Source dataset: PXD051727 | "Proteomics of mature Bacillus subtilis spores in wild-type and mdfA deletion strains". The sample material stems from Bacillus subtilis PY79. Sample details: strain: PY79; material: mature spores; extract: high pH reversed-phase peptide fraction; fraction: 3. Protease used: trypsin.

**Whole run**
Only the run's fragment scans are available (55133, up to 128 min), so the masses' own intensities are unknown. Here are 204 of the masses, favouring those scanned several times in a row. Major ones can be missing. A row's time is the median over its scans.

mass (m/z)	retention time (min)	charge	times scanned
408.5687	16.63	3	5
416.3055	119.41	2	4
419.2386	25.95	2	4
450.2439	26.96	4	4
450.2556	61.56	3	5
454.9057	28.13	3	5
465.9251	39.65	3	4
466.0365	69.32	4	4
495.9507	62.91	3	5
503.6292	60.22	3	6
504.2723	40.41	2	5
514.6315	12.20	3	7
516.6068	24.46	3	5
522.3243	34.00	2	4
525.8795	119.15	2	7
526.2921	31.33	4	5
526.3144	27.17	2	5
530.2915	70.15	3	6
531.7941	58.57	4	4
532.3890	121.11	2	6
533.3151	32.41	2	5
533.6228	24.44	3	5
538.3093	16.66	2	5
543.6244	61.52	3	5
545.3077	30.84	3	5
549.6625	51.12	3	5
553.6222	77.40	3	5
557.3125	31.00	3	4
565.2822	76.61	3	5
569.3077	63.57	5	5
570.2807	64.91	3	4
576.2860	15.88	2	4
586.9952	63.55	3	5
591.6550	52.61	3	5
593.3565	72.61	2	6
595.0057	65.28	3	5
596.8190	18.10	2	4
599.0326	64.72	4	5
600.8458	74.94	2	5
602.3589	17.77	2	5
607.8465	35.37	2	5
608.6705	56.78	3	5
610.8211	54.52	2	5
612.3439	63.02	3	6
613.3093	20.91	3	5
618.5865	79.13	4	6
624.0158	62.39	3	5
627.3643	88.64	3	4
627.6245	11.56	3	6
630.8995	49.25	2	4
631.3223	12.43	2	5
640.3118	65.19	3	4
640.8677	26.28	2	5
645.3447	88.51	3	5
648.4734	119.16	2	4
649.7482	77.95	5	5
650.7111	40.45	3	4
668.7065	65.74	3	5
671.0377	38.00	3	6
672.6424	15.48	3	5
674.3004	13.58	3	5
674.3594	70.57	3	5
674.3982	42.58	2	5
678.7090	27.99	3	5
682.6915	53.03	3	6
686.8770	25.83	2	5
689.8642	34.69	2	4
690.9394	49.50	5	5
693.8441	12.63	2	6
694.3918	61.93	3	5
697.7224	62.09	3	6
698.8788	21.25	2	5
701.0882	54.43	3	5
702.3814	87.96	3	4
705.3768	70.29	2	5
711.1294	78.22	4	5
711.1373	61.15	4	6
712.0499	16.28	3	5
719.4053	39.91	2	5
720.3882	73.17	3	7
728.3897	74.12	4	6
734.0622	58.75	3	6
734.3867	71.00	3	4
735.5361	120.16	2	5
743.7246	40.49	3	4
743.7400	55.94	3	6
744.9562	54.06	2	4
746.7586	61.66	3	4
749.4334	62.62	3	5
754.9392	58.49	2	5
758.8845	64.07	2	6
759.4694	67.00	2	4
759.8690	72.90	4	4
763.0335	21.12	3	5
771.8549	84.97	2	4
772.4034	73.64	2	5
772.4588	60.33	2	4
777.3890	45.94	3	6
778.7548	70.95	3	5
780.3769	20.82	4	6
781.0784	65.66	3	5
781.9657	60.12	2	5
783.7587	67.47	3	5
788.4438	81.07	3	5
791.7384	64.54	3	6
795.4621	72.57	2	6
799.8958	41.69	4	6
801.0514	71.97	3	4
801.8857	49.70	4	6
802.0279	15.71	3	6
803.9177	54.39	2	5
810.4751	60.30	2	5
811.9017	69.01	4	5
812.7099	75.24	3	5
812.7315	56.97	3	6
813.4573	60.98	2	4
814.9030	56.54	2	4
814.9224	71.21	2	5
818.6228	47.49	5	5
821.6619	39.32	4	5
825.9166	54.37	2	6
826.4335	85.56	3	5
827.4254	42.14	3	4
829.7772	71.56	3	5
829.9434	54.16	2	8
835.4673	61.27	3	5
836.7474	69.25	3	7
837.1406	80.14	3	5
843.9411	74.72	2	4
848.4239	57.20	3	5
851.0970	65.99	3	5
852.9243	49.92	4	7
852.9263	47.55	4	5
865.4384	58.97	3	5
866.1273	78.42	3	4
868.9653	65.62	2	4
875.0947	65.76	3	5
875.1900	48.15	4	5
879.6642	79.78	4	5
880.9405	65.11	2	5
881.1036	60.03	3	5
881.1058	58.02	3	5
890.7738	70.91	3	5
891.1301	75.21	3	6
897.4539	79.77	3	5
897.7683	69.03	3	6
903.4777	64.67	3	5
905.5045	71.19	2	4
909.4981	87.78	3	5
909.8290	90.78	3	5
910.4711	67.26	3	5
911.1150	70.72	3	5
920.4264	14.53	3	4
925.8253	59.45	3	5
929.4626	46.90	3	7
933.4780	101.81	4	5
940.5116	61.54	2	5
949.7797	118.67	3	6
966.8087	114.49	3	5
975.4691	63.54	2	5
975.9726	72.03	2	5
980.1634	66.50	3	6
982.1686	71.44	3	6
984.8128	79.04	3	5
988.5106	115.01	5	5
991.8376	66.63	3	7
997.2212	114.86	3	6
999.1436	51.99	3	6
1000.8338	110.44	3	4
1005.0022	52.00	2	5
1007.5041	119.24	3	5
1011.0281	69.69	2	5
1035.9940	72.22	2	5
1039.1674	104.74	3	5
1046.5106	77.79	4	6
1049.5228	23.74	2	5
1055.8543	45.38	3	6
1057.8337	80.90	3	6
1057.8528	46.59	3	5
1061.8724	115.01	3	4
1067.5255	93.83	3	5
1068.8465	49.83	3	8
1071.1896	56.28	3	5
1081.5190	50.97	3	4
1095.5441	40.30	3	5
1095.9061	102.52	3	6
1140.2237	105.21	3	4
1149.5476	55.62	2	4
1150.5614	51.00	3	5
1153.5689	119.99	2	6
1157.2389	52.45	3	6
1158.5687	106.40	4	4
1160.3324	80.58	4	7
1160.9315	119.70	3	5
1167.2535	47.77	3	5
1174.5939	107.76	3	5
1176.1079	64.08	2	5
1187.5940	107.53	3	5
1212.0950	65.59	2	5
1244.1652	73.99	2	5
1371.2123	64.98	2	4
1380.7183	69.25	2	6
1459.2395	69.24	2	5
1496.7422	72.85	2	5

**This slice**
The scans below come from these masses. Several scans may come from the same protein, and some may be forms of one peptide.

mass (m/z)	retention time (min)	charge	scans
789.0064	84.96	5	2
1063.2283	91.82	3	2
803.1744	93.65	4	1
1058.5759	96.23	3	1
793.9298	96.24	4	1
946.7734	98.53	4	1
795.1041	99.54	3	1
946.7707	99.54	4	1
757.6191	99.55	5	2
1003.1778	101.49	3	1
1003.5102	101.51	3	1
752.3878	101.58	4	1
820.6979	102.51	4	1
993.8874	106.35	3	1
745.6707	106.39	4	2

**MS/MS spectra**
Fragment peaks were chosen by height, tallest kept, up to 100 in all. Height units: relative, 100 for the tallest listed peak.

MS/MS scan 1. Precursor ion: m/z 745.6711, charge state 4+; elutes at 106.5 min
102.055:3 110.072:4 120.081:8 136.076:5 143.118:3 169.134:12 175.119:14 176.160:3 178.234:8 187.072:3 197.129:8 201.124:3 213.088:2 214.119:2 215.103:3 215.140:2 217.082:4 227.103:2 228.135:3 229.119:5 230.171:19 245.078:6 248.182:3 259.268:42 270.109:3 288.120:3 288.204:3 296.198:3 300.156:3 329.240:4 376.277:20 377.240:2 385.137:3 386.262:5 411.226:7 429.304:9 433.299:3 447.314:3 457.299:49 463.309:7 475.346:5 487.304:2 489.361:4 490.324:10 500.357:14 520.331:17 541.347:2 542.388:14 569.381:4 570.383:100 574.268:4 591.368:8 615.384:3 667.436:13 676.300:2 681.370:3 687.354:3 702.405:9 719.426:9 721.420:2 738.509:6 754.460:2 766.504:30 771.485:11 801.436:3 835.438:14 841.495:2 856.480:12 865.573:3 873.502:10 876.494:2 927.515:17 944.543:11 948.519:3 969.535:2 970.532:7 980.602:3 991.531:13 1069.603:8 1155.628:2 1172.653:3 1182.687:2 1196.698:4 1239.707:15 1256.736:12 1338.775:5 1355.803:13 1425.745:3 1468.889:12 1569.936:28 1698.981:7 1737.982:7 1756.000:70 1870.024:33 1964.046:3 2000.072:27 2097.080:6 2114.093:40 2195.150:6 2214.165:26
Fragment ions:
175.12 y1
288.20 y2
500.36 y4
615.38 y5
771.49 y6
1256.74 y11
1355.80 y12
1468.89 y13
1569.94 y14
1698.98 y15
1756.00 y16
2000.07 y18
2214.17 y20
329.24 b1
386.26 b2
457.30 b3
570.38 b4
667.44 b5
766.50 b6
865.57 b7
980.60 b8
754.46 y6-NH3
377.24 y6-H2O^2
970.53 y8-NH3
1069.60 y9-NH3
1182.69 y10-NH3
1239.71 y11-NH3
1338.78 y12-NH3
1737.98 y16-H2O
991.53 y18-H2O^2
2097.08 y19-H2O
429.30 a3
542.39 a4
738.51 a6
169.13 int PV-CO
187.07 int GE
197.13 int PV
201.12 int VT
215.10 int VD
215.14 int TL
217.08 int TD
229.12 int DL
245.08 int DE
270.11 int GET-H2O
288.12 int GET
296.20 int PVV
411.23 int PVVD
102.06 imm E
230.17 intact tag
Call: [TMT6plex]-VGAIPVVDEDGETLVGIVTDRDLVLR
Probability correct: 0.99
Other contenders: none close
Source protein: Uncharacterized protein YlbB (ylbB, O34682)

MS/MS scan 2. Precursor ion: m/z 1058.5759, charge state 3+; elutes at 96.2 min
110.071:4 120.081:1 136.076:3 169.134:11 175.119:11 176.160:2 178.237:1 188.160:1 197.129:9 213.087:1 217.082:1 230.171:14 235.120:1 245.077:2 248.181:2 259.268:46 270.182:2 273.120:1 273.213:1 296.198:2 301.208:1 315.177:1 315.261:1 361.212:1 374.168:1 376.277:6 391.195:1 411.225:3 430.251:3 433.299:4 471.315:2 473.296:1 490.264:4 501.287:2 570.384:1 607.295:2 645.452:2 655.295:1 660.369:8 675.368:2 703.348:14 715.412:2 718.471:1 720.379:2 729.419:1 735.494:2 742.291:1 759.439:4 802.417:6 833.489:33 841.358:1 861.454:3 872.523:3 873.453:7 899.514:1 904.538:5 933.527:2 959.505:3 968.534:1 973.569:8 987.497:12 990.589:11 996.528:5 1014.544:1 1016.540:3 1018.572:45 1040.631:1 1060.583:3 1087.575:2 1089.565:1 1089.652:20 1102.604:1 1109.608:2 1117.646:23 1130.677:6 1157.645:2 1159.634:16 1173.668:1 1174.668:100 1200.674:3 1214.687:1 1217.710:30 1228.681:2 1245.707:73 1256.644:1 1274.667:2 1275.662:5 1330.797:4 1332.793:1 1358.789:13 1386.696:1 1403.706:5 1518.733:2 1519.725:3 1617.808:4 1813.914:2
Fragment ions:
175.12 y1
391.20 y3
490.26 y4
660.37 y6
759.44 y7
872.52 y8
973.57 y9
1102.60 y10
1159.63 y11
1274.67 y12
1403.71 y13
1518.73 y14
1617.81 y15
1813.91 y17
361.21 b1
718.47 b2
904.54 b4
1018.57 b5
1117.65 b6
1174.67 b7
1245.71 b8
1358.79 b9
273.12 y2-NH3
374.17 y3-NH3
1256.64 y12-H2O
1157.65 b7-NH3
1228.68 b8-NH3
990.59 a5
1089.65 a6
1217.71 a8
1330.80 a9
169.13 int PV-CO
197.13 int PV
217.08 int TD
245.08 int DE
270.18 int LVG
296.20 int PVV
411.23 int PVVD
473.30 int K[TMT6plex]D
655.30 int PVVDED
230.17 intact tag
1275.66 y12 M+1
1519.73 y14 M+1
Call: [TMT6plex]-MK[TMT6plex]DANVGAIPVVDEDGETLVGIVTDR with an M+2 precursor
Probability correct: 0.99
Other contenders: none close
Source protein: Uncharacterized protein YlbB (ylbB, O34682)

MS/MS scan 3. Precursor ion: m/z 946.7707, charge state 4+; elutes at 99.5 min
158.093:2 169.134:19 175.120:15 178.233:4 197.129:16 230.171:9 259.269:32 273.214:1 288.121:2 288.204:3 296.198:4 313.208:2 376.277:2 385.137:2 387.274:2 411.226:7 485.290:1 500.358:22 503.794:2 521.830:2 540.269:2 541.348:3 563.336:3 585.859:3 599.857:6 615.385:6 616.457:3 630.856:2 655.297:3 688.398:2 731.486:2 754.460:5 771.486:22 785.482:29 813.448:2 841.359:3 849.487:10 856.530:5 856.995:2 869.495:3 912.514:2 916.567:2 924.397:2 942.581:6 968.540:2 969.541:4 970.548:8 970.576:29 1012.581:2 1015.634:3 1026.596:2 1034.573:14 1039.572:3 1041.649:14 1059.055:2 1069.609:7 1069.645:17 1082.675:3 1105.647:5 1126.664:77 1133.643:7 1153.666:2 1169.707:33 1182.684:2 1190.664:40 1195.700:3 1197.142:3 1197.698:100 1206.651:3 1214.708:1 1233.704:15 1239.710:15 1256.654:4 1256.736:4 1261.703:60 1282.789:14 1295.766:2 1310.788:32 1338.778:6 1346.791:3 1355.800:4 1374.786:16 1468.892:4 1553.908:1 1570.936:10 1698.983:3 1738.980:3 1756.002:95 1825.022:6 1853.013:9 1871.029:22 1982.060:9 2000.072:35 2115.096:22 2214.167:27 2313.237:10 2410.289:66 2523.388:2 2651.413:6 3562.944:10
Relative to scan 1, the neutral mass is about 804.40 Da heavier. Recurring here: that scan's y6, y11, y12, y13, y15, y16, y18 and y20. Shifted by that mass: scan 1's b1 to 1133.64 (b6 here), b2 to 1190.66 (b7 here), b3 to 1261.70 (b8 here), b4 to 1374.79 (b9 here).
Fragment ions:
175.12 y1
288.20 y2
387.27 y3
500.36 y4
615.39 y5
771.49 y6
1256.74 y11
1355.80 y12
1468.89 y13
1698.98 y15
1756.00 y16
1871.03 y17
2000.07 y18
2115.10 y19
2214.17 y20
2313.24 y21
2410.29 y22
2523.39 y23
2651.41 y25
849.49 b3
1034.57 b5
1133.64 b6
1190.66 b7
1261.70 b8
1374.79 b9
158.09 y1-NH3
754.46 y6-NH3
869.50 y7-NH3
1069.61 y9-NH3
1182.68 y10-NH3
1239.71 y11-NH3
1338.78 y12-NH3
1738.98 y16-NH3
1853.01 y17-H2O
1982.06 y18-H2O
1197.14 y22-NH3^2
856.53 b4-CH4SO
970.58 b5-CH4SO
1069.65 b6-CH4SO
1126.66 b7-CH4SO
1197.70 b8-CH4SO
1310.79 b9-CH4SO
1105.65 a6
1233.70 a8
1346.79 a9
169.13 int PV-CO
197.13 int PV
288.12 int GET
296.20 int PVV
411.23 int PVVD
540.27 int PVVDE
655.30 int PVVDED
230.17 intact tag
Call: [TMT6plex]-M[Oxidation]K[TMT6plex]DANVGAIPVVDEDGETLVGIVTDRDLVLR
Probability correct: 0.99
Other contenders: none close
Source protein: Uncharacterized protein YlbB (ylbB, O34682)

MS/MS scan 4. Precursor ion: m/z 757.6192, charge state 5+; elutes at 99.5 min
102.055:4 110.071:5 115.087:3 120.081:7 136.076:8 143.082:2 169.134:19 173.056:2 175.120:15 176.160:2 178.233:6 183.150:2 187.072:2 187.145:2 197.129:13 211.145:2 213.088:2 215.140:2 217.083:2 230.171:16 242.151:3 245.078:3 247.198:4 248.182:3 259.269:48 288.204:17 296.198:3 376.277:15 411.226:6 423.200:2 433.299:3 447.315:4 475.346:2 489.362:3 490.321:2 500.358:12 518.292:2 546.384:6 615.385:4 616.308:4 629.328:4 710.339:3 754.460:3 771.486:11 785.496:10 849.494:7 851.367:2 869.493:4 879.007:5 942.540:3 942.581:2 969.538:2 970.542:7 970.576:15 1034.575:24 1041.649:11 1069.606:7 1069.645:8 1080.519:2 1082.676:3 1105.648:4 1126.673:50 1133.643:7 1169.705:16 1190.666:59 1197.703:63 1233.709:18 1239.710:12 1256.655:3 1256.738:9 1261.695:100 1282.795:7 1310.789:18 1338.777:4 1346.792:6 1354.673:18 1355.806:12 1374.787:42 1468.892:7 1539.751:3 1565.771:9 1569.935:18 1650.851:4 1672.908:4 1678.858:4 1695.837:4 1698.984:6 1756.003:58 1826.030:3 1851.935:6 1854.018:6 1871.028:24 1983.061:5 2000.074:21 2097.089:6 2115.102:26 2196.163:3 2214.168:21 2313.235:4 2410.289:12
The same neutral mass as scan 3, in a different charge state and at about the same time. The peaks in common include scan 3's y15, y16, y17, y18, y19, y20, y21 and y22.
Fragment ions:
175.12 y1
288.20 y2
500.36 y4
615.39 y5
771.49 y6
1256.74 y11
1355.81 y12
1468.89 y13
1569.94 y14
1698.98 y15
1756.00 y16
1871.03 y17
2000.07 y18
2115.10 y19
2214.17 y20
2313.24 y21
2410.29 y22
849.49 b3
1034.58 b5
1133.64 b6
1190.67 b7
1261.70 b8
1374.79 b9
754.46 y6-NH3
869.49 y7-NH3
970.54 y8-NH3
1069.61 y9-NH3
1239.71 y11-NH3
1338.78 y12-NH3
1854.02 y17-NH3
1983.06 y18-NH3
2097.09 y19-H2O
2196.16 y20-H2O
785.50 b3-CH4SO
970.58 b5-CH4SO
1069.65 b6-CH4SO
1126.67 b7-CH4SO
1197.70 b8-CH4SO
1310.79 b9-CH4SO
1105.65 a6
1233.71 a8
1346.79 a9
169.13 int PV-CO
173.06 int DG
183.15 int IP-CO
187.07 int DA
187.15 int TL-CO
197.13 int PV
211.15 int IP
215.14 int TL
217.08 int TD
242.15 int GAI
245.08 int DE
296.20 int PVV
411.23 int PVVD
102.06 imm E
230.17 intact tag
Call: [TMT6plex]-M[Oxidation]K[TMT6plex]DANVGAIPVVDEDGETLVGIVTDRDLVLR
Probability correct: 0.99
Other contenders: none close
Source protein: Uncharacterized protein YlbB (ylbB, O34682)

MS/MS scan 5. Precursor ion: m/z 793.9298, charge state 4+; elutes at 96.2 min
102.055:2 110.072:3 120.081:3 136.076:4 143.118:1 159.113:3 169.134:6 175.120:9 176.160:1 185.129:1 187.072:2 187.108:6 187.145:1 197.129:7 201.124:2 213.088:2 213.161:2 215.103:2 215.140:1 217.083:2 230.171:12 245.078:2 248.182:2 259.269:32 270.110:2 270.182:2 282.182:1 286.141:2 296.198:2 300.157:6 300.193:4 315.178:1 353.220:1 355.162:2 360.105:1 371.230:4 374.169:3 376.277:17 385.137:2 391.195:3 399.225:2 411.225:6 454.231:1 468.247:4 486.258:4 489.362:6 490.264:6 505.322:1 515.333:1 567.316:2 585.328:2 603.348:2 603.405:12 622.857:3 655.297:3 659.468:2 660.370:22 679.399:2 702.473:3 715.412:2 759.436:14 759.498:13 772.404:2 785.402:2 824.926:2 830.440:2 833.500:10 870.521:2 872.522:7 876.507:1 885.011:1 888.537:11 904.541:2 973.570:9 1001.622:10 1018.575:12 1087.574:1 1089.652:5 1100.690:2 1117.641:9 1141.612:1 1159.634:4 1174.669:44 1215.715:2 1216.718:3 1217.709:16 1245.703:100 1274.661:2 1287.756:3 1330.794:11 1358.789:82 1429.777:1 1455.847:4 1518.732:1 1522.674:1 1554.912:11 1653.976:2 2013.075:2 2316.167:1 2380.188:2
Fragment ions:
175.12 y1
391.20 y3
490.26 y4
603.35 y5
660.37 y6
759.44 y7
872.52 y8
973.57 y9
1159.63 y11
1274.66 y12
1518.73 y14
833.50 b3
904.54 b4
1018.58 b5
1117.64 b6
1174.67 b7
1245.70 b8
1358.79 b9
1455.85 b10
1554.91 b11
1653.98 b12
885.01 b13^2
2013.08 b15
374.17 y3-NH3
1089.65 a6
1217.71 a8
1330.79 a9
169.13 int PV-CO
185.13 int AI
187.07 int DA
187.11 int VD-CO
187.15 int TL-CO
197.13 int PV
201.12 int VT
213.16 int LV
215.10 int VD
215.14 int TL
217.08 int TD
245.08 int DE
270.18 int LVG
282.18 int AIP
296.20 int PVV
360.11 int DED
371.23 int TLVG
411.23 int PVVD
655.30 int PVVDED
102.06 imm E
230.17 intact tag
Call: [TMT6plex]-MK[TMT6plex]DANVGAIPVVDEDGETLVGIVTDR with an M+1 precursor
Probability correct: 0.99
Other contenders: none close
Source protein: Uncharacterized protein YlbB (ylbB, O34682)

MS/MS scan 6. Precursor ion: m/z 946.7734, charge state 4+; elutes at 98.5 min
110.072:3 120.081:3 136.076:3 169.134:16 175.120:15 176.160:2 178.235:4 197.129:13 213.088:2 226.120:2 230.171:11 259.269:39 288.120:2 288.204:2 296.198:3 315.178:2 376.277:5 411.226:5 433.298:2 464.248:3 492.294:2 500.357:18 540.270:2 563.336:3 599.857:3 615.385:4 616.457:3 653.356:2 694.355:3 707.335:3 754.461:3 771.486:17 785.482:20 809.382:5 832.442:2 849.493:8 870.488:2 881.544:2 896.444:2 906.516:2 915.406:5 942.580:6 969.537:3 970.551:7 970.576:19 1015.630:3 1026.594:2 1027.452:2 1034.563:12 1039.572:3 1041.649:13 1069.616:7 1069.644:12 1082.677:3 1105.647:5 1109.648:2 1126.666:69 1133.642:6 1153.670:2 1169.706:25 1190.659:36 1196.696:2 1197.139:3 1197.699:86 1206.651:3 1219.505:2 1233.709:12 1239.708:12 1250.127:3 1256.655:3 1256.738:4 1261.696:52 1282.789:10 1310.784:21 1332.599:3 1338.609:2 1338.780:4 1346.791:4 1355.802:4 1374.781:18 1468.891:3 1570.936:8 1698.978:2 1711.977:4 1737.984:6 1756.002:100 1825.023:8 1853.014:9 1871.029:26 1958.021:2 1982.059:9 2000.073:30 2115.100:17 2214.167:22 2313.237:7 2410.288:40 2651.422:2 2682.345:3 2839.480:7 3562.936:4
The same neutral mass as scan 4, at another charge. Shared peaks include scan 4's y15, y16, y17, y18, y19, y20, y21 and y22.
Fragment ions:
175.12 y1
288.20 y2
500.36 y4
615.39 y5
771.49 y6
1256.74 y11
1355.80 y12
1468.89 y13
1698.98 y15
1756.00 y16
1871.03 y17
2000.07 y18
2115.10 y19
2214.17 y20
2313.24 y21
2410.29 y22
2651.42 y25
849.49 b3
1133.64 b6
1190.66 b7
1261.70 b8
1374.78 b9
754.46 y6-NH3
1239.71 y11-NH3
1338.78 y12-NH3
1737.98 y16-H2O
1853.01 y17-H2O
1982.06 y18-H2O
1197.14 y22-NH3^2
970.58 b5-CH4SO
1069.64 b6-CH4SO
1126.67 b7-CH4SO
1197.70 b8-CH4SO
1310.78 b9-CH4SO
1105.65 a6
1233.71 a8
1346.79 a9
169.13 int PV-CO
197.13 int PV
288.12 int GET
296.20 int PVV
411.23 int PVVD
540.27 int PVVDE
230.17 intact tag
Call: [TMT6plex]-M[Oxidation]K[TMT6plex]DANVGAIPVVDEDGETLVGIVTDRDLVLR
Probability correct: 0.99
Other contenders: none close
Source protein: Uncharacterized protein YlbB (ylbB, O34682)

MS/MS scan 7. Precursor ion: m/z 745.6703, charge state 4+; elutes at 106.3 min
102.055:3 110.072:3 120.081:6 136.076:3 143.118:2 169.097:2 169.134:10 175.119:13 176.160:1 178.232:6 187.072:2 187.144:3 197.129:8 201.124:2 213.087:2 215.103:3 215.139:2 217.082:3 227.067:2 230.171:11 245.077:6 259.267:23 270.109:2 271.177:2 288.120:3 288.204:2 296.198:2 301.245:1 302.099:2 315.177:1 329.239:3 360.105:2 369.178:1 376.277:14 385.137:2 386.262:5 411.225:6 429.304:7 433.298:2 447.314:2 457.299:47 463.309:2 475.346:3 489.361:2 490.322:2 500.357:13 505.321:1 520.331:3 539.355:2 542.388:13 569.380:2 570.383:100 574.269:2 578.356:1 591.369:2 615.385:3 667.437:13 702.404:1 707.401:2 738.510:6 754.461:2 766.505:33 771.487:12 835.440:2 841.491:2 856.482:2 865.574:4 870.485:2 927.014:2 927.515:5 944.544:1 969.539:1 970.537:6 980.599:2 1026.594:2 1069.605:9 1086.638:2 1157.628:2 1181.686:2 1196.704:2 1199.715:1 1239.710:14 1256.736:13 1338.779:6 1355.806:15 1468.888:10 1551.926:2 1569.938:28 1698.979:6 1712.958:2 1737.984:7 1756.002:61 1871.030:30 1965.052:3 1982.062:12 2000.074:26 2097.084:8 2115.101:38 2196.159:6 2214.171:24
Same precursor as scan 1 and at about the same time. The peaks in common include that scan's y11, y12, y13, y14, y15, y16, y18 and y20.
Fragment ions:
175.12 y1
288.20 y2
500.36 y4
615.39 y5
771.49 y6
1086.64 y9
1199.72 y10
1256.74 y11
1355.81 y12
1468.89 y13
1569.94 y14
1698.98 y15
1756.00 y16
1871.03 y17
2000.07 y18
2115.10 y19
2214.17 y20
329.24 b1
386.26 b2
457.30 b3
570.38 b4
667.44 b5
766.51 b6
865.57 b7
980.60 b8
271.18 y2-NH3
754.46 y6-NH3
970.54 y8-NH3
1069.61 y9-NH3
1239.71 y11-NH3
1338.78 y12-NH3
1551.93 y14-H2O
1737.98 y16-H2O
927.01 y17-H2O^2
1982.06 y18-H2O
2097.08 y19-H2O
2196.16 y20-H2O
301.25 a1
429.30 a3
542.39 a4
738.51 a6
169.13 int PV-CO
187.07 int GE
187.14 int TL-CO
197.13 int PV
201.12 int VT
215.10 int VD
215.14 int TL
217.08 int TD
227.07 int DE-H2O
245.08 int DE
270.11 int GET-H2O
288.12 int GET
296.20 int PVV
302.10 int EDG
360.11 int DED
411.23 int PVVD
102.06 imm E
230.17 intact tag
927.52 y17-H2O^2 M+1
Call: [TMT6plex]-VGAIPVVDEDGETLVGIVTDRDLVLR
Probability correct: 0.99
Other contenders: none close
Source protein: Uncharacterized protein YlbB (ylbB, O34682)

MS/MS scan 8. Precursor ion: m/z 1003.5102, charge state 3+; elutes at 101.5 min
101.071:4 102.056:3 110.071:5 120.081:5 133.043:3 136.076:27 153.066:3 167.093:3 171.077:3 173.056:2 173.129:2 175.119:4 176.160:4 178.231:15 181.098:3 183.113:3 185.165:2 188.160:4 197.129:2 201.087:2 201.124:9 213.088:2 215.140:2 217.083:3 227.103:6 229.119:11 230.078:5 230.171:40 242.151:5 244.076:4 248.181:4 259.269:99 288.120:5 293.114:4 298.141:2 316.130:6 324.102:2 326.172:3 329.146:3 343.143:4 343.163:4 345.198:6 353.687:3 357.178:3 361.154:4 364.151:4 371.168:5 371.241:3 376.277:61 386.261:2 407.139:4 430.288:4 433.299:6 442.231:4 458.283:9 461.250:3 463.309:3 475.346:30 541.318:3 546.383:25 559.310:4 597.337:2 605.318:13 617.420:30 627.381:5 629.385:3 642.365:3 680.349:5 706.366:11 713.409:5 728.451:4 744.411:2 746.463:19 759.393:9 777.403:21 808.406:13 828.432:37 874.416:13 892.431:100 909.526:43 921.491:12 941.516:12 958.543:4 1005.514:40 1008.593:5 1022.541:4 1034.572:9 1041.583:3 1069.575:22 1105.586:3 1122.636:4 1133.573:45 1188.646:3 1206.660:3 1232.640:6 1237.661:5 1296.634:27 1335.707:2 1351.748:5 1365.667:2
Fragment ions:
376.28 y1
475.35 y2
546.38 y3
617.42 y4
746.46 y5
909.53 y6
1008.59 y7
1122.64 y8
1237.66 y9
345.20 b1
458.28 b2
605.32 b3
706.37 b4
777.40 b5
892.43 b6
1005.51 b7
1133.57 b8
1296.63 b9
728.45 y5-H2O
541.32 b3-CH4SO
642.37 b4-CH4SO
713.41 b5-CH4SO
759.39 b5-H2O
828.43 b6-CH4SO
874.42 b6-H2O
941.52 b7-CH4SO
1069.58 b8-CH4SO
1232.64 b9-CH4SO
430.29 a2
1105.59 a8
173.13 int TV-CO
183.11 int TV-H2O
201.09 int EA
201.12 int TV
229.12 int DL
230.08 int DN
242.15 int LQ
288.12 int TAD
293.11 int YE
324.10 int YC[Carbamidomethyl]
329.15 int DNV
343.14 int C[Carbamidomethyl]TV-H2O
343.16 int LDN
357.18 int DLQ
361.15 int C[Carbamidomethyl]TV
364.15 int YEA
442.23 int VLDN
101.07 imm Q
102.06 imm E
133.04 imm C(cam)
136.08 imm Y
230.17 intact tag
Call: [TMT6plex]-DLM[Oxidation]TADLQYC[Carbamidomethyl]TVLDNVYEAAVK[TMT6plex] with an M+2 precursor
Probability correct: 0.95
Other contenders: none close
Source protein: Uncharacterized protein YlbB (ylbB, O34682)

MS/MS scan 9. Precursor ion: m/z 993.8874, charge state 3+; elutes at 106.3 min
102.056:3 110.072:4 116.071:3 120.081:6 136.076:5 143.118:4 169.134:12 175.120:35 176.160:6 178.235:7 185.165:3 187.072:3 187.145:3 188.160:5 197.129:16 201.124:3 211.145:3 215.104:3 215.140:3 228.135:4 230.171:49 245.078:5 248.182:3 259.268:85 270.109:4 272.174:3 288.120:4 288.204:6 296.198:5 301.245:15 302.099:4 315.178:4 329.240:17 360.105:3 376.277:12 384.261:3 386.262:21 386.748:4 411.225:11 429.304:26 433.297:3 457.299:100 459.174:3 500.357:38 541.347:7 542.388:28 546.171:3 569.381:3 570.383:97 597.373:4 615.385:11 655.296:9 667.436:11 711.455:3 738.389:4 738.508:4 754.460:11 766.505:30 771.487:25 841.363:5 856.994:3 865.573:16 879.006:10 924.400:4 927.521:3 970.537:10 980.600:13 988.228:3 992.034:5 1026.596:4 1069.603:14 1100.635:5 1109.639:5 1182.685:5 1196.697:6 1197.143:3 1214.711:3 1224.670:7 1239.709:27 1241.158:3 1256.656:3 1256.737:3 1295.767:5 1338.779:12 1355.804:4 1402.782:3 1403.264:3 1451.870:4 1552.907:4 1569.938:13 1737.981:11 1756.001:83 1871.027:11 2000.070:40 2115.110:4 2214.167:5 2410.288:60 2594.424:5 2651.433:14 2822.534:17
Same neutral mass as scan 7, in a different charge state and at about the same time. Shared peaks include scan 7's y11, y12, y14, y16, y17, y18, y19 and y20.
Fragment ions:
175.12 y1
288.20 y2
500.36 y4
615.39 y5
771.49 y6
1256.74 y11
1355.80 y12
1569.94 y14
1756.00 y16
1871.03 y17
2000.07 y18
2115.11 y19
2214.17 y20
2410.29 y22
2594.42 y24
2651.43 y25
329.24 b1
386.26 b2
457.30 b3
570.38 b4
667.44 b5
766.51 b6
865.57 b7
980.60 b8
1109.64 b9
1224.67 b10
597.37 y5-H2O
754.46 y6-NH3
970.54 y8-NH3
1069.60 y9-NH3
1182.69 y10-NH3
1239.71 y11-NH3
1338.78 y12-NH3
1451.87 y13-NH3
1552.91 y14-NH3
1737.98 y16-H2O
992.03 y18-NH3^2
1197.14 y22-NH3^2
301.25 a1
429.30 a3
542.39 a4
738.51 a6
169.13 int PV-CO
187.07 int GE
187.15 int TL-CO
197.13 int PV
201.12 int VT
211.15 int IP
215.10 int VD
215.14 int TL
245.08 int DE
270.11 int GET-H2O
288.12 int GET
296.20 int PVV
302.10 int EDG
360.11 int DED
411.23 int PVVD
459.17 int VDED
655.30 int PVVDED
102.06 imm E
230.17 intact tag
Call: [TMT6plex]-VGAIPVVDEDGETLVGIVTDRDLVLR
Probability correct: 0.99
Other contenders: none close
Source protein: Uncharacterized protein YlbB (ylbB, O34682)

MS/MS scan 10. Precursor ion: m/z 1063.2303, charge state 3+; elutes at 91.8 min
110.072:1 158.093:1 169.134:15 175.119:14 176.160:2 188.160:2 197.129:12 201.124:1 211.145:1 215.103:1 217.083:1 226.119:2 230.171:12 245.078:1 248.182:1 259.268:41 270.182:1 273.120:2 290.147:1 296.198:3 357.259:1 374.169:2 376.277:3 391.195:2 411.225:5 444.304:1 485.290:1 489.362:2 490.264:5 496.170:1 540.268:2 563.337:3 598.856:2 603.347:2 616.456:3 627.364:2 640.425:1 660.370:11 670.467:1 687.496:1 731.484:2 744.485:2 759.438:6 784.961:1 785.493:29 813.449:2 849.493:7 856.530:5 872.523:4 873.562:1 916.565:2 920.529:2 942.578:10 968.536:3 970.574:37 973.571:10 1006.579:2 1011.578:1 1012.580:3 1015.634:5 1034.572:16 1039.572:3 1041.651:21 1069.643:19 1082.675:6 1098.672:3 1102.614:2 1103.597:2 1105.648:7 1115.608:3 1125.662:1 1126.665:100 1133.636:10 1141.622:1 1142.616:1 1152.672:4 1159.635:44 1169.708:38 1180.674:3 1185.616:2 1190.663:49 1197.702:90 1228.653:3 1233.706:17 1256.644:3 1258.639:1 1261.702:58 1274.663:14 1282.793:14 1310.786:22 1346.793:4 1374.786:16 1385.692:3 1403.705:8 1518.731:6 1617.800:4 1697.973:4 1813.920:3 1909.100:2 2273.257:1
Against scan 3, this peptide measures about 596.38 Da lighter. The peaks in common include that scan's b3, b5, b6, b7, b8, b9 and y1. Shifted by that mass: that scan's y13 to 872.52 (y8 here), y15 to 1102.61 (y10 here), y16 to 1159.64 (y11 here), y17 to 1274.66 (y12 here), y18 to 1403.71 (y13 here).
Fragment ions:
175.12 y1
290.15 y2
391.20 y3
490.26 y4
603.35 y5
660.37 y6
759.44 y7
872.52 y8
973.57 y9
1102.61 y10
1159.64 y11
1274.66 y12
1403.71 y13
1518.73 y14
1617.80 y15
1813.92 y17
849.49 b3
920.53 b4
1034.57 b5
1133.64 b6
1190.66 b7
1261.70 b8
1374.79 b9
158.09 y1-NH3
273.12 y2-NH3
374.17 y3-NH3
1141.62 y11-H2O
1142.62 y11-NH3
1256.64 y12-H2O
1385.69 y13-H2O
670.47 b2-CH4SO
785.49 b3-CH4SO
856.53 b4-CH4SO
970.57 b5-CH4SO
1069.64 b6-CH4SO
1126.67 b7-CH4SO
1197.70 b8-CH4SO
1310.79 b9-CH4SO
1006.58 a5
1105.65 a6
1233.71 a8
1346.79 a9
270.18 int LVG
296.20 int PVV
411.23 int PVVD
540.27 int PVVDE
230.17 intact tag
Call: [TMT6plex]-M[Oxidation]K[TMT6plex]DANVGAIPVVDEDGETLVGIVTDR
Probability correct: 0.90
Other contenders: none close
Source protein: Uncharacterized protein YlbB (ylbB, O34682)

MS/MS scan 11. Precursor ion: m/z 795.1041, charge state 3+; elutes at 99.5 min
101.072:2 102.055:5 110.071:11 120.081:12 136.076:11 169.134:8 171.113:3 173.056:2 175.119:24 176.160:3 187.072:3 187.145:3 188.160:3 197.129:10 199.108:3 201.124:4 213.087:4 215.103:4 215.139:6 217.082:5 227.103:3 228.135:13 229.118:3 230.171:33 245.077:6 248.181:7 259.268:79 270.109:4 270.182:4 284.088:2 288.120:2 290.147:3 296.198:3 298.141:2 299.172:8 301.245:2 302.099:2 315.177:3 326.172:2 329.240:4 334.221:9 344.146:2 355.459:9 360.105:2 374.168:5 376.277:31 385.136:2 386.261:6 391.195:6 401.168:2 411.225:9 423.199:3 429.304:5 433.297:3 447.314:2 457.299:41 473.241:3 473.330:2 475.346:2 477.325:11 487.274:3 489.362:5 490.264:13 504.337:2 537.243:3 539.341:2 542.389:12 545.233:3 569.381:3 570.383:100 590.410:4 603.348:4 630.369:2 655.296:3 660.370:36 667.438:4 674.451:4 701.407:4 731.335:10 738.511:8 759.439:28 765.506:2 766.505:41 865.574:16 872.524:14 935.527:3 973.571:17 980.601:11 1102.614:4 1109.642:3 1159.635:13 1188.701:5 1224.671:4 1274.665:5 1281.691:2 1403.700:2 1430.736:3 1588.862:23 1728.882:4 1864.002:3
Against scan 9, this peptide measures about 596.35 Da lighter. The peaks in common include scan 9's b4, b5, b6, b7, b8, b9, b10 and y1. Moved by the same mass: scan 9's y12 to 759.44 (y7 here), y14 to 973.57 (y9 here), y16 to 1159.64 (y11 here), y17 to 1274.67 (y12 here), y18 to 1403.70 (y13 here).
Fragment ions:
175.12 y1
290.15 y2
391.20 y3
490.26 y4
603.35 y5
660.37 y6
759.44 y7
872.52 y8
973.57 y9
1102.61 y10
1159.64 y11
1274.67 y12
1403.70 y13
329.24 b1
386.26 b2
457.30 b3
570.38 b4
667.44 b5
766.51 b6
865.57 b7
980.60 b8
1109.64 b9
1224.67 b10
1281.69 b11
374.17 y3-NH3
473.24 y4-NH3
301.25 a1
429.30 a3
542.39 a4
738.51 a6
169.13 int PV-CO
171.11 int GI
173.06 int DG
187.07 int GE
187.15 int TL-CO
197.13 int PV
201.12 int VT
215.10 int VD
215.14 int TL
217.08 int TD
245.08 int DE
270.11 int GET-H2O
270.18 int LVG
284.09 int EDG-H2O
288.12 int GET
296.20 int PVV
302.10 int EDG
344.15 int VDE
360.11 int DED
411.23 int PVVD
655.30 int PVVDED
102.06 imm E
230.17 intact tag
Call: [TMT6plex]-VGAIPVVDEDGETLVGIVTDR
Probability correct: 0.99
Other contenders: none close
Source protein: Uncharacterized protein YlbB (ylbB, O34682)

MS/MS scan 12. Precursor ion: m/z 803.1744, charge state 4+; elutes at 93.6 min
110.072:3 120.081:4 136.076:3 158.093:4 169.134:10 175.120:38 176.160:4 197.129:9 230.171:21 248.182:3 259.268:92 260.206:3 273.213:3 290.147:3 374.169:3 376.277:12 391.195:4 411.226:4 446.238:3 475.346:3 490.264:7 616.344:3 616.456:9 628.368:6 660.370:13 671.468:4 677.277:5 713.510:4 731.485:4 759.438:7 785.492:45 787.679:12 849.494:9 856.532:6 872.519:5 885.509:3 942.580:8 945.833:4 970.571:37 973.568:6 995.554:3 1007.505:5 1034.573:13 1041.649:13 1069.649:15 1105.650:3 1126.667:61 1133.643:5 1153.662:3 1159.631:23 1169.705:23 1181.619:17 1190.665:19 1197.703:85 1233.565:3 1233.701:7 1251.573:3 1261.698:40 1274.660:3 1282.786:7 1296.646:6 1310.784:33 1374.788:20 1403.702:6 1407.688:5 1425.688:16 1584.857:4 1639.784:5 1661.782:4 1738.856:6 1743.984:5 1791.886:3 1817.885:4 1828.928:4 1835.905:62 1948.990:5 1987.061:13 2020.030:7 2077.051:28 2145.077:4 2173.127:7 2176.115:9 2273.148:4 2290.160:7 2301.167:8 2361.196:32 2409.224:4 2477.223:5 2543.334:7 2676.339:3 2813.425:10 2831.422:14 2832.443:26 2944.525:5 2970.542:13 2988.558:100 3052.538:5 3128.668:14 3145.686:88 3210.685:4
Against scan 10, this peptide measures about 22.00 Da heavier. The peaks in common include scan 10's y2, y3, y4, y6, y7, y8, y9 and y11. Shifted by that mass: scan 10's y12 to 1296.65, y13 to 1425.69, y15 to 1639.78, y17 to 1835.91.
Fragment ions:
175.12 y1
290.15 y2
391.20 y3
490.26 y4
660.37 y6
759.44 y7
872.52 y8
973.57 y9
1159.63 y11
1296.65 y12
1425.69 y13
1639.78 y15
1738.86 y16
1835.91 y17
1948.99 y18
2020.03 y19
2077.05 y20
2176.12 y21
2290.16 y22
2361.20 y23
849.49 b3
1034.57 b5
1133.64 b6
1190.67 b7
1261.70 b8
1374.79 b9
158.09 y1-NH3
374.17 y3-NH3
1407.69 y13-H2O
1817.89 y17-H2O
2273.15 y22-NH3
785.49 b3-CH4SO
856.53 b4-CH4SO
970.57 b5-CH4SO
1069.65 b6-CH4SO
1126.67 b7-CH4SO
1197.70 b8-CH4SO
1310.78 b9-CH4SO
1987.06 b15-CH4SO
2173.13 b17-CH4SO
2543.33 b21-CH4SO
1105.65 a6
1233.70 a8
411.23 int PVVD
677.28 int PVVDED[Cation:Na]
230.17 intact tag
Call: [TMT6plex]-M[Oxidation]K[TMT6plex]DANVGAIPVVDEDGETLVGIVTDR with a sodium ion in place of a proton (+21.982 Da) (unlocalised)
Probability correct: 0.90
Other contenders: none close
Source protein: Uncharacterized protein YlbB (ylbB, O34682)

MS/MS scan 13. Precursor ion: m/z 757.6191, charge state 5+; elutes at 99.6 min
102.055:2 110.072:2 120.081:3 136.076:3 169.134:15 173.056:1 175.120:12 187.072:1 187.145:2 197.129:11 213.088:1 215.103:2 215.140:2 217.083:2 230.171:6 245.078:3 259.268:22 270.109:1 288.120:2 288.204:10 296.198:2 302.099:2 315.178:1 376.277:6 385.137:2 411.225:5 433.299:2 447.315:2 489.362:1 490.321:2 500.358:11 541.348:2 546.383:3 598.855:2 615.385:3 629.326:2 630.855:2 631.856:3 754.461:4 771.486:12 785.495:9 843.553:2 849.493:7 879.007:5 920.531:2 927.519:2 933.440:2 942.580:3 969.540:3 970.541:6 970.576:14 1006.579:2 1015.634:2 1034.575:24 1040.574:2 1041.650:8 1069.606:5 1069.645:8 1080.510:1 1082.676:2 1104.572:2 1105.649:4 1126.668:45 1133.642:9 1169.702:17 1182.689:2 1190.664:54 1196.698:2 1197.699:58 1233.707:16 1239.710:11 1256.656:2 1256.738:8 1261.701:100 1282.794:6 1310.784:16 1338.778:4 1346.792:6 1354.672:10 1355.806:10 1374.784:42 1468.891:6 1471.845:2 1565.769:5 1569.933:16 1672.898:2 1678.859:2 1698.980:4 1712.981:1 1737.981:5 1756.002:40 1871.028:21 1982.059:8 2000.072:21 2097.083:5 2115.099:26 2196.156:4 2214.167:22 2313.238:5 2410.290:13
Same precursor as scan 4 and at about the same time. The peaks in common include that scan's y15, y16, y17, y18, y19, y20, y21 and y22.
Fragment ions:
175.12 y1
288.20 y2
500.36 y4
615.39 y5
771.49 y6
1256.74 y11
1355.81 y12
1468.89 y13
1569.93 y14
1698.98 y15
1756.00 y16
1871.03 y17
2000.07 y18
2115.10 y19
2214.17 y20
2313.24 y21
2410.29 y22
849.49 b3
920.53 b4
1034.58 b5
1133.64 b6
1190.66 b7
1261.70 b8
1374.78 b9
1471.85 b10
754.46 y6-NH3
970.54 y8-NH3
1069.61 y9-NH3
1182.69 y10-NH3
1239.71 y11-NH3
1338.78 y12-NH3
1737.98 y16-H2O
1982.06 y18-H2O
2097.08 y19-H2O
2196.16 y20-H2O
785.50 b3-CH4SO
970.58 b5-CH4SO
1069.65 b6-CH4SO
1126.67 b7-CH4SO
1197.70 b8-CH4SO
1310.78 b9-CH4SO
1006.58 a5
1105.65 a6
1233.71 a8
1346.79 a9
169.13 int PV-CO
173.06 int DG
187.07 int DA
187.15 int TL-CO
197.13 int PV
215.10 int VD
215.14 int TL
217.08 int TD
245.08 int DE
270.11 int GET-H2O
288.12 int GET
296.20 int PVV
302.10 int EDG
411.23 int PVVD
102.06 imm E
230.17 intact tag
Call: [TMT6plex]-M[Oxidation]K[TMT6plex]DANVGAIPVVDEDGETLVGIVTDRDLVLR
Probability correct: 0.99
Other contenders: none close
Source protein: Uncharacterized protein YlbB (ylbB, O34682)

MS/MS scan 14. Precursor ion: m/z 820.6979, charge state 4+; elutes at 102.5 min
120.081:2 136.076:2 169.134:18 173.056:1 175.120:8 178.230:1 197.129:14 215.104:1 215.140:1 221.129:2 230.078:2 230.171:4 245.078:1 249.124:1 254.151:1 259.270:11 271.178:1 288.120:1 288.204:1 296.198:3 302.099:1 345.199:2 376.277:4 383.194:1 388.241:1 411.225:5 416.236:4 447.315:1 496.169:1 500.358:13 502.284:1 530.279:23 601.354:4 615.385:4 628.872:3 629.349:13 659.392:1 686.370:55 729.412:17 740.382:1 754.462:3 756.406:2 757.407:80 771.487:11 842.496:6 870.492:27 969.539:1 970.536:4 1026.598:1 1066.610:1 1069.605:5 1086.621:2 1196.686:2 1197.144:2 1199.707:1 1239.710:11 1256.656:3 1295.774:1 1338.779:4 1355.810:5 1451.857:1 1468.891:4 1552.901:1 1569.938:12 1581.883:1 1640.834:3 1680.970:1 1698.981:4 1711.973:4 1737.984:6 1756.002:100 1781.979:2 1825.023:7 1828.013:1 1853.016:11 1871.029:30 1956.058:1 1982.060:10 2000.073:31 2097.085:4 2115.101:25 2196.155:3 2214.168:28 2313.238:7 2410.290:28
Against scan 1, this peptide measures about 300.11 Da heavier. Shared peaks include that scan's y6, y12, y13, y14, y15, y16, y18 and y20. Moved by the same mass: that scan's b1 to 629.35 (b4 here), b2 to 686.37 (b5 here), b3 to 757.41 (b6 here), b4 to 870.49 (b7 here), b6 to 1066.61 (b9 here).
Fragment ions:
175.12 y1
288.20 y2
500.36 y4
615.39 y5
771.49 y6
1086.62 y9
1199.71 y10
628.87 y11^2
1355.81 y12
1468.89 y13
1569.94 y14
1698.98 y15
1756.00 y16
1871.03 y17
2000.07 y18
2115.10 y19
2214.17 y20
2313.24 y21
2410.29 y22
345.20 b1
416.24 b2
530.28 b3
629.35 b4
686.37 b5
757.41 b6
870.49 b7
1066.61 b9
271.18 y2-NH3
754.46 y6-NH3
970.54 y8-NH3
1069.61 y9-NH3
1239.71 y11-NH3
1338.78 y12-NH3
1451.86 y13-NH3
1552.90 y14-NH3
1680.97 y15-H2O
1737.98 y16-H2O
1853.02 y17-H2O
1982.06 y18-H2O
2097.09 y19-H2O
2196.16 y20-H2O
1197.14 y22-NH3^2
740.38 b6-NH3
388.24 a2
502.28 a3
601.35 a4
729.41 a6
842.50 a7
169.13 int PV-CO
173.06 int DG
197.13 int PV
215.10 int VD
215.14 int TL
245.08 int DE
288.12 int GET
296.20 int PVV
302.10 int EDG
411.23 int PVVD
230.17 intact tag
Call: [TMT6plex]-DANVGAIPVVDEDGETLVGIVTDRDLVLR
Probability correct: 0.99
Other contenders: none close
Source protein: Uncharacterized protein YlbB (ylbB, O34682)

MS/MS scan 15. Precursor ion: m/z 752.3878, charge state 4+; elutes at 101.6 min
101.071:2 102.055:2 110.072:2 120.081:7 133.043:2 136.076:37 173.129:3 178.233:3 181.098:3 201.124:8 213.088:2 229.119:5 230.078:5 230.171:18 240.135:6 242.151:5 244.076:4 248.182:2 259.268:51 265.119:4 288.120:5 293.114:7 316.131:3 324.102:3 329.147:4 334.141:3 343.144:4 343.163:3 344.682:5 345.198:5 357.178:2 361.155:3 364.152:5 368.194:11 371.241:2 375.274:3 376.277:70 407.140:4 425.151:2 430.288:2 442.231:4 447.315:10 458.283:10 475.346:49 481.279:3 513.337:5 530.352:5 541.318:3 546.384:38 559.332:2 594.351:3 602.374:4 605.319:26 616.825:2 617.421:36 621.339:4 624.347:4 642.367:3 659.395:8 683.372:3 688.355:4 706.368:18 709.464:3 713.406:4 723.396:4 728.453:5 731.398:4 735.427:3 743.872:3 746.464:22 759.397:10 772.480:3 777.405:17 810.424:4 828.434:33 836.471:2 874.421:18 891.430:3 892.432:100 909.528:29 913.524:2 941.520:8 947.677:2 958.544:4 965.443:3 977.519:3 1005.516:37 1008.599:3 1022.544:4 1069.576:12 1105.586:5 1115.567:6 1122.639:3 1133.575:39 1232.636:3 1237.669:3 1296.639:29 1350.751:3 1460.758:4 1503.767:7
Fragment ions:
376.28 y1
475.35 y2
546.38 y3
617.42 y4
746.46 y5
909.53 y6
1008.60 y7
1122.64 y8
1237.67 y9
1350.75 y10
1115.57 y17^2
345.20 b1
458.28 b2
605.32 b3
706.37 b4
777.41 b5
892.43 b6
1005.52 b7
1133.58 b8
1296.64 b9
728.45 y5-H2O
541.32 b3-CH4SO
642.37 b4-CH4SO
688.36 b4-H2O
713.41 b5-CH4SO
759.40 b5-H2O
828.43 b6-CH4SO
874.42 b6-H2O
941.52 b7-CH4SO
1069.58 b8-CH4SO
1232.64 b9-CH4SO
430.29 a2
977.52 a7
1105.59 a8
1503.77 prec^2
173.13 int TV-CO
201.12 int TV
229.12 int DL
230.08 int DN
242.15 int LQ
265.12 int YE-CO
288.12 int TAD
293.11 int YE
324.10 int YC[Carbamidomethyl]
329.15 int DNV
343.14 int C[Carbamidomethyl]TV-H2O
343.16 int LDN
357.18 int DLQ
361.16 int C[Carbamidomethyl]TV
364.15 int YEA
407.14 int YC[Carbamidomethyl]T-H2O
425.15 int YC[Carbamidomethyl]T
442.23 int VLDN
101.07 imm Q
102.06 imm E
133.04 imm C(cam)
136.08 imm Y
230.17 intact tag
Call: [TMT6plex]-DLM[Oxidation]TADLQYC[Carbamidomethyl]TVLDNVYEAAVK[TMT6plex]
Probability correct: 0.99
Other contenders: none close
Source protein: Uncharacterized protein YlbB (ylbB, O34682)

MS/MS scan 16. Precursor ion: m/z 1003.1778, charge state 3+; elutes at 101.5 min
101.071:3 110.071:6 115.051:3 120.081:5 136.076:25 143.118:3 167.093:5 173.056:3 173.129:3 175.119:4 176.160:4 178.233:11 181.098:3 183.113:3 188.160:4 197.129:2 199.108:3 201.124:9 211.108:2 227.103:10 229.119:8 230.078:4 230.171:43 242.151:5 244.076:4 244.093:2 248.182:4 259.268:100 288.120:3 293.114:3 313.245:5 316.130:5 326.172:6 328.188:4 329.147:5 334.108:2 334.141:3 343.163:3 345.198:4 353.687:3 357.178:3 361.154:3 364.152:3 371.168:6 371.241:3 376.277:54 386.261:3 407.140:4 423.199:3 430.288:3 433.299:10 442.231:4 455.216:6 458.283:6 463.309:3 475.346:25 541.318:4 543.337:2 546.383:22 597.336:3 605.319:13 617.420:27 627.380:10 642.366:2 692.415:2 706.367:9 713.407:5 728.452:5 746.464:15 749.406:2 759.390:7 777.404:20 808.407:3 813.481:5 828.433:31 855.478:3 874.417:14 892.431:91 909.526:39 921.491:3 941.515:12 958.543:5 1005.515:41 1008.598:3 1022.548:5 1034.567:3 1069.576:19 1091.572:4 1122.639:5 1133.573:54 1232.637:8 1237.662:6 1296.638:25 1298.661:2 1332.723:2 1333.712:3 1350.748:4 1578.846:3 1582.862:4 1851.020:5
Fragment ions:
376.28 y1
475.35 y2
546.38 y3
617.42 y4
746.46 y5
909.53 y6
1008.60 y7
1122.64 y8
1237.66 y9
1350.75 y10
345.20 b1
458.28 b2
605.32 b3
706.37 b4
777.40 b5
892.43 b6
1005.52 b7
1133.57 b8
1296.64 b9
728.45 y5-H2O
541.32 b3-CH4SO
642.37 b4-CH4SO
713.41 b5-CH4SO
759.39 b5-H2O
828.43 b6-CH4SO
874.42 b6-H2O
941.52 b7-CH4SO
1069.58 b8-CH4SO
1232.64 b9-CH4SO
430.29 a2
749.41 a5
173.13 int TV-CO
183.11 int TV-H2O
201.12 int TV
229.12 int DL
230.08 int DN
242.15 int LQ
288.12 int TAD
293.11 int YE
328.19 int VLD
329.15 int DNV
343.16 int LDN
357.18 int DLQ
361.15 int C[Carbamidomethyl]TV
364.15 int YEA
442.23 int VLDN
101.07 imm Q
136.08 imm Y
230.17 intact tag
Call: [TMT6plex]-DLM[Oxidation]TADLQYC[Carbamidomethyl]TVLDNVYEAAVK[TMT6plex] with an M+1 precursor
Probability correct: 0.99
Other contenders: none close
Source protein: Uncharacterized protein YlbB (ylbB, O34682)

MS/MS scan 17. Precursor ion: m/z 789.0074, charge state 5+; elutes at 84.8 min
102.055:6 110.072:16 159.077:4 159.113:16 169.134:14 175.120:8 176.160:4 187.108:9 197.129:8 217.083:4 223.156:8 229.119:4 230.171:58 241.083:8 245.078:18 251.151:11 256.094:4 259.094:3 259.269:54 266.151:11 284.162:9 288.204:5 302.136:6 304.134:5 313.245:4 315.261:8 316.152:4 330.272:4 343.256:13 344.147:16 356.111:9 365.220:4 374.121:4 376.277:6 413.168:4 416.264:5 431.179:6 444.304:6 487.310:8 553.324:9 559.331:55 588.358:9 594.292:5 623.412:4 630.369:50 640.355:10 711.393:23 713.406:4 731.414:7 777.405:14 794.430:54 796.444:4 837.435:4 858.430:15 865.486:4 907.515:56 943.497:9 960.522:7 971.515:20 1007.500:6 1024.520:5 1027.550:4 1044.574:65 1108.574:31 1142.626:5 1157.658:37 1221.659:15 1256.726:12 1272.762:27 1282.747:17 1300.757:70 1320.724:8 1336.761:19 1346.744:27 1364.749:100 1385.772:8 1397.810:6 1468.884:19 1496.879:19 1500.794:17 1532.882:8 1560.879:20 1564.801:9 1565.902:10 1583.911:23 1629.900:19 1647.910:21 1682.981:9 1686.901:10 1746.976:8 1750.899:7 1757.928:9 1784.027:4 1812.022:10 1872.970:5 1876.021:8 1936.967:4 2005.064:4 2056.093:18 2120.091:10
Fragment ions:
175.12 y1
288.20 y2
416.26 y3
553.32 y4
640.36 y5
711.39 y6
858.43 y7
971.52 y8
1108.57 y9
1221.66 y10
1320.72 y11
1564.80 y13
1750.90 y15
1936.97 y17
343.26 b1
444.30 b2
559.33 b3
630.37 b4
777.41 b5
1007.50 b7
1364.75 b8
731.41 b9^2
1560.88 b10
1647.91 b11
1746.98 b12
1876.02 b13
2005.06 b14
2120.09 b15
794.43 y7-CH4SO
907.52 y8-CH4SO
1044.57 y9-CH4SO
1157.66 y10-CH4SO
1256.73 y11-CH4SO
1385.77 y12-CH4SO
1500.79 y13-CH4SO
1686.90 y15-CH4SO
1757.93 y16-CH4SO
1872.97 y17-CH4SO
713.41 b5-CH4SO
943.50 b7-CH4SO
1300.76 b8-CH4SO
1346.74 b8-H2O
1397.81 b9-CH4SO
1496.88 b10-CH4SO
1583.91 b11-CH4SO
1629.90 b11-H2O
1682.98 b12-CH4SO
865.49 b12-NH3^2
1812.02 b13-CH4SO
2056.09 b15-CH4SO
315.26 a1
1336.76 a8
1532.88 a10
266.15 int PVS-H2O
284.16 int PVS
302.14 int SVD
316.15 int SVE
344.15 int VDE
356.11 int EED-H2O
374.12 int EED
431.18 int SVDE
588.36 int TEK[TMT6plex]
102.06 imm E
110.07 imm H
230.17 intact tag
Call: [TMT6plex]-ITDAM[Oxidation]TEK[TMT6plex]PVSVEEDASVDEVLHLM[Oxidation]ASHQLR
Probability correct: 0.99
Other contenders: none close
Source protein: Uncharacterized protein YlbB (ylbB, O34682)

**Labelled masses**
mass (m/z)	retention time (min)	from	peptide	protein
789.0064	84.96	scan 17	[TMT6plex]-ITDAM[Oxidation]TEK[TMT6plex]PVSVEEDASVDEVLHLM[Oxidation]ASHQLR	ylbB
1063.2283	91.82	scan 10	[TMT6plex]-M[Oxidation]K[TMT6plex]DANVGAIPVVDEDGETLVGIVTDR	ylbB
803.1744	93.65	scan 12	[TMT6plex]-M[Oxidation]K[TMT6plex]DANVGAIPVVDEDGETLVGIVTDR with a sodium ion in place of a proton (+21.982 Da) (unlocalised)	ylbB
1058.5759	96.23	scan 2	[TMT6plex]-MK[TMT6plex]DANVGAIPVVDEDGETLVGIVTDR with an M+2 precursor	ylbB
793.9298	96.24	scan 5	[TMT6plex]-MK[TMT6plex]DANVGAIPVVDEDGETLVGIVTDR with an M+1 precursor	ylbB
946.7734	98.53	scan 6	[TMT6plex]-M[Oxidation]K[TMT6plex]DANVGAIPVVDEDGETLVGIVTDRDLVLR	ylbB
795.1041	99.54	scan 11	[TMT6plex]-VGAIPVVDEDGETLVGIVTDR	ylbB
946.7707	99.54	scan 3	[TMT6plex]-M[Oxidation]K[TMT6plex]DANVGAIPVVDEDGETLVGIVTDRDLVLR	ylbB
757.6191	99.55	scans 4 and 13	[TMT6plex]-M[Oxidation]K[TMT6plex]DANVGAIPVVDEDGETLVGIVTDRDLVLR	ylbB
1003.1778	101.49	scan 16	[TMT6plex]-DLM[Oxidation]TADLQYC[Carbamidomethyl]TVLDNVYEAAVK[TMT6plex] with an M+1 precursor	ylbB
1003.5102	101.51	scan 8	[TMT6plex]-DLM[Oxidation]TADLQYC[Carbamidomethyl]TVLDNVYEAAVK[TMT6plex] with an M+2 precursor	ylbB
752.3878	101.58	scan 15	[TMT6plex]-DLM[Oxidation]TADLQYC[Carbamidomethyl]TVLDNVYEAAVK[TMT6plex]	ylbB
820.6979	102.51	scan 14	[TMT6plex]-DANVGAIPVVDEDGETLVGIVTDRDLVLR	ylbB
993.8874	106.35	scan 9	[TMT6plex]-VGAIPVVDEDGETLVGIVTDRDLVLR	ylbB
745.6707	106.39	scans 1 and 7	[TMT6plex]-VGAIPVVDEDGETLVGIVTDRDLVLR	ylbB

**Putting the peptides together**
- Scans 1, 2, 3, 4, 5, 6, 7, 8, 9, 10, 11, 12, 13, 14, 15, 16 and 17: 7 peptides of Uncharacterized protein YlbB (ylbB, O34682). These scans cover residues 6-58 and 70-100 of its 148 residues.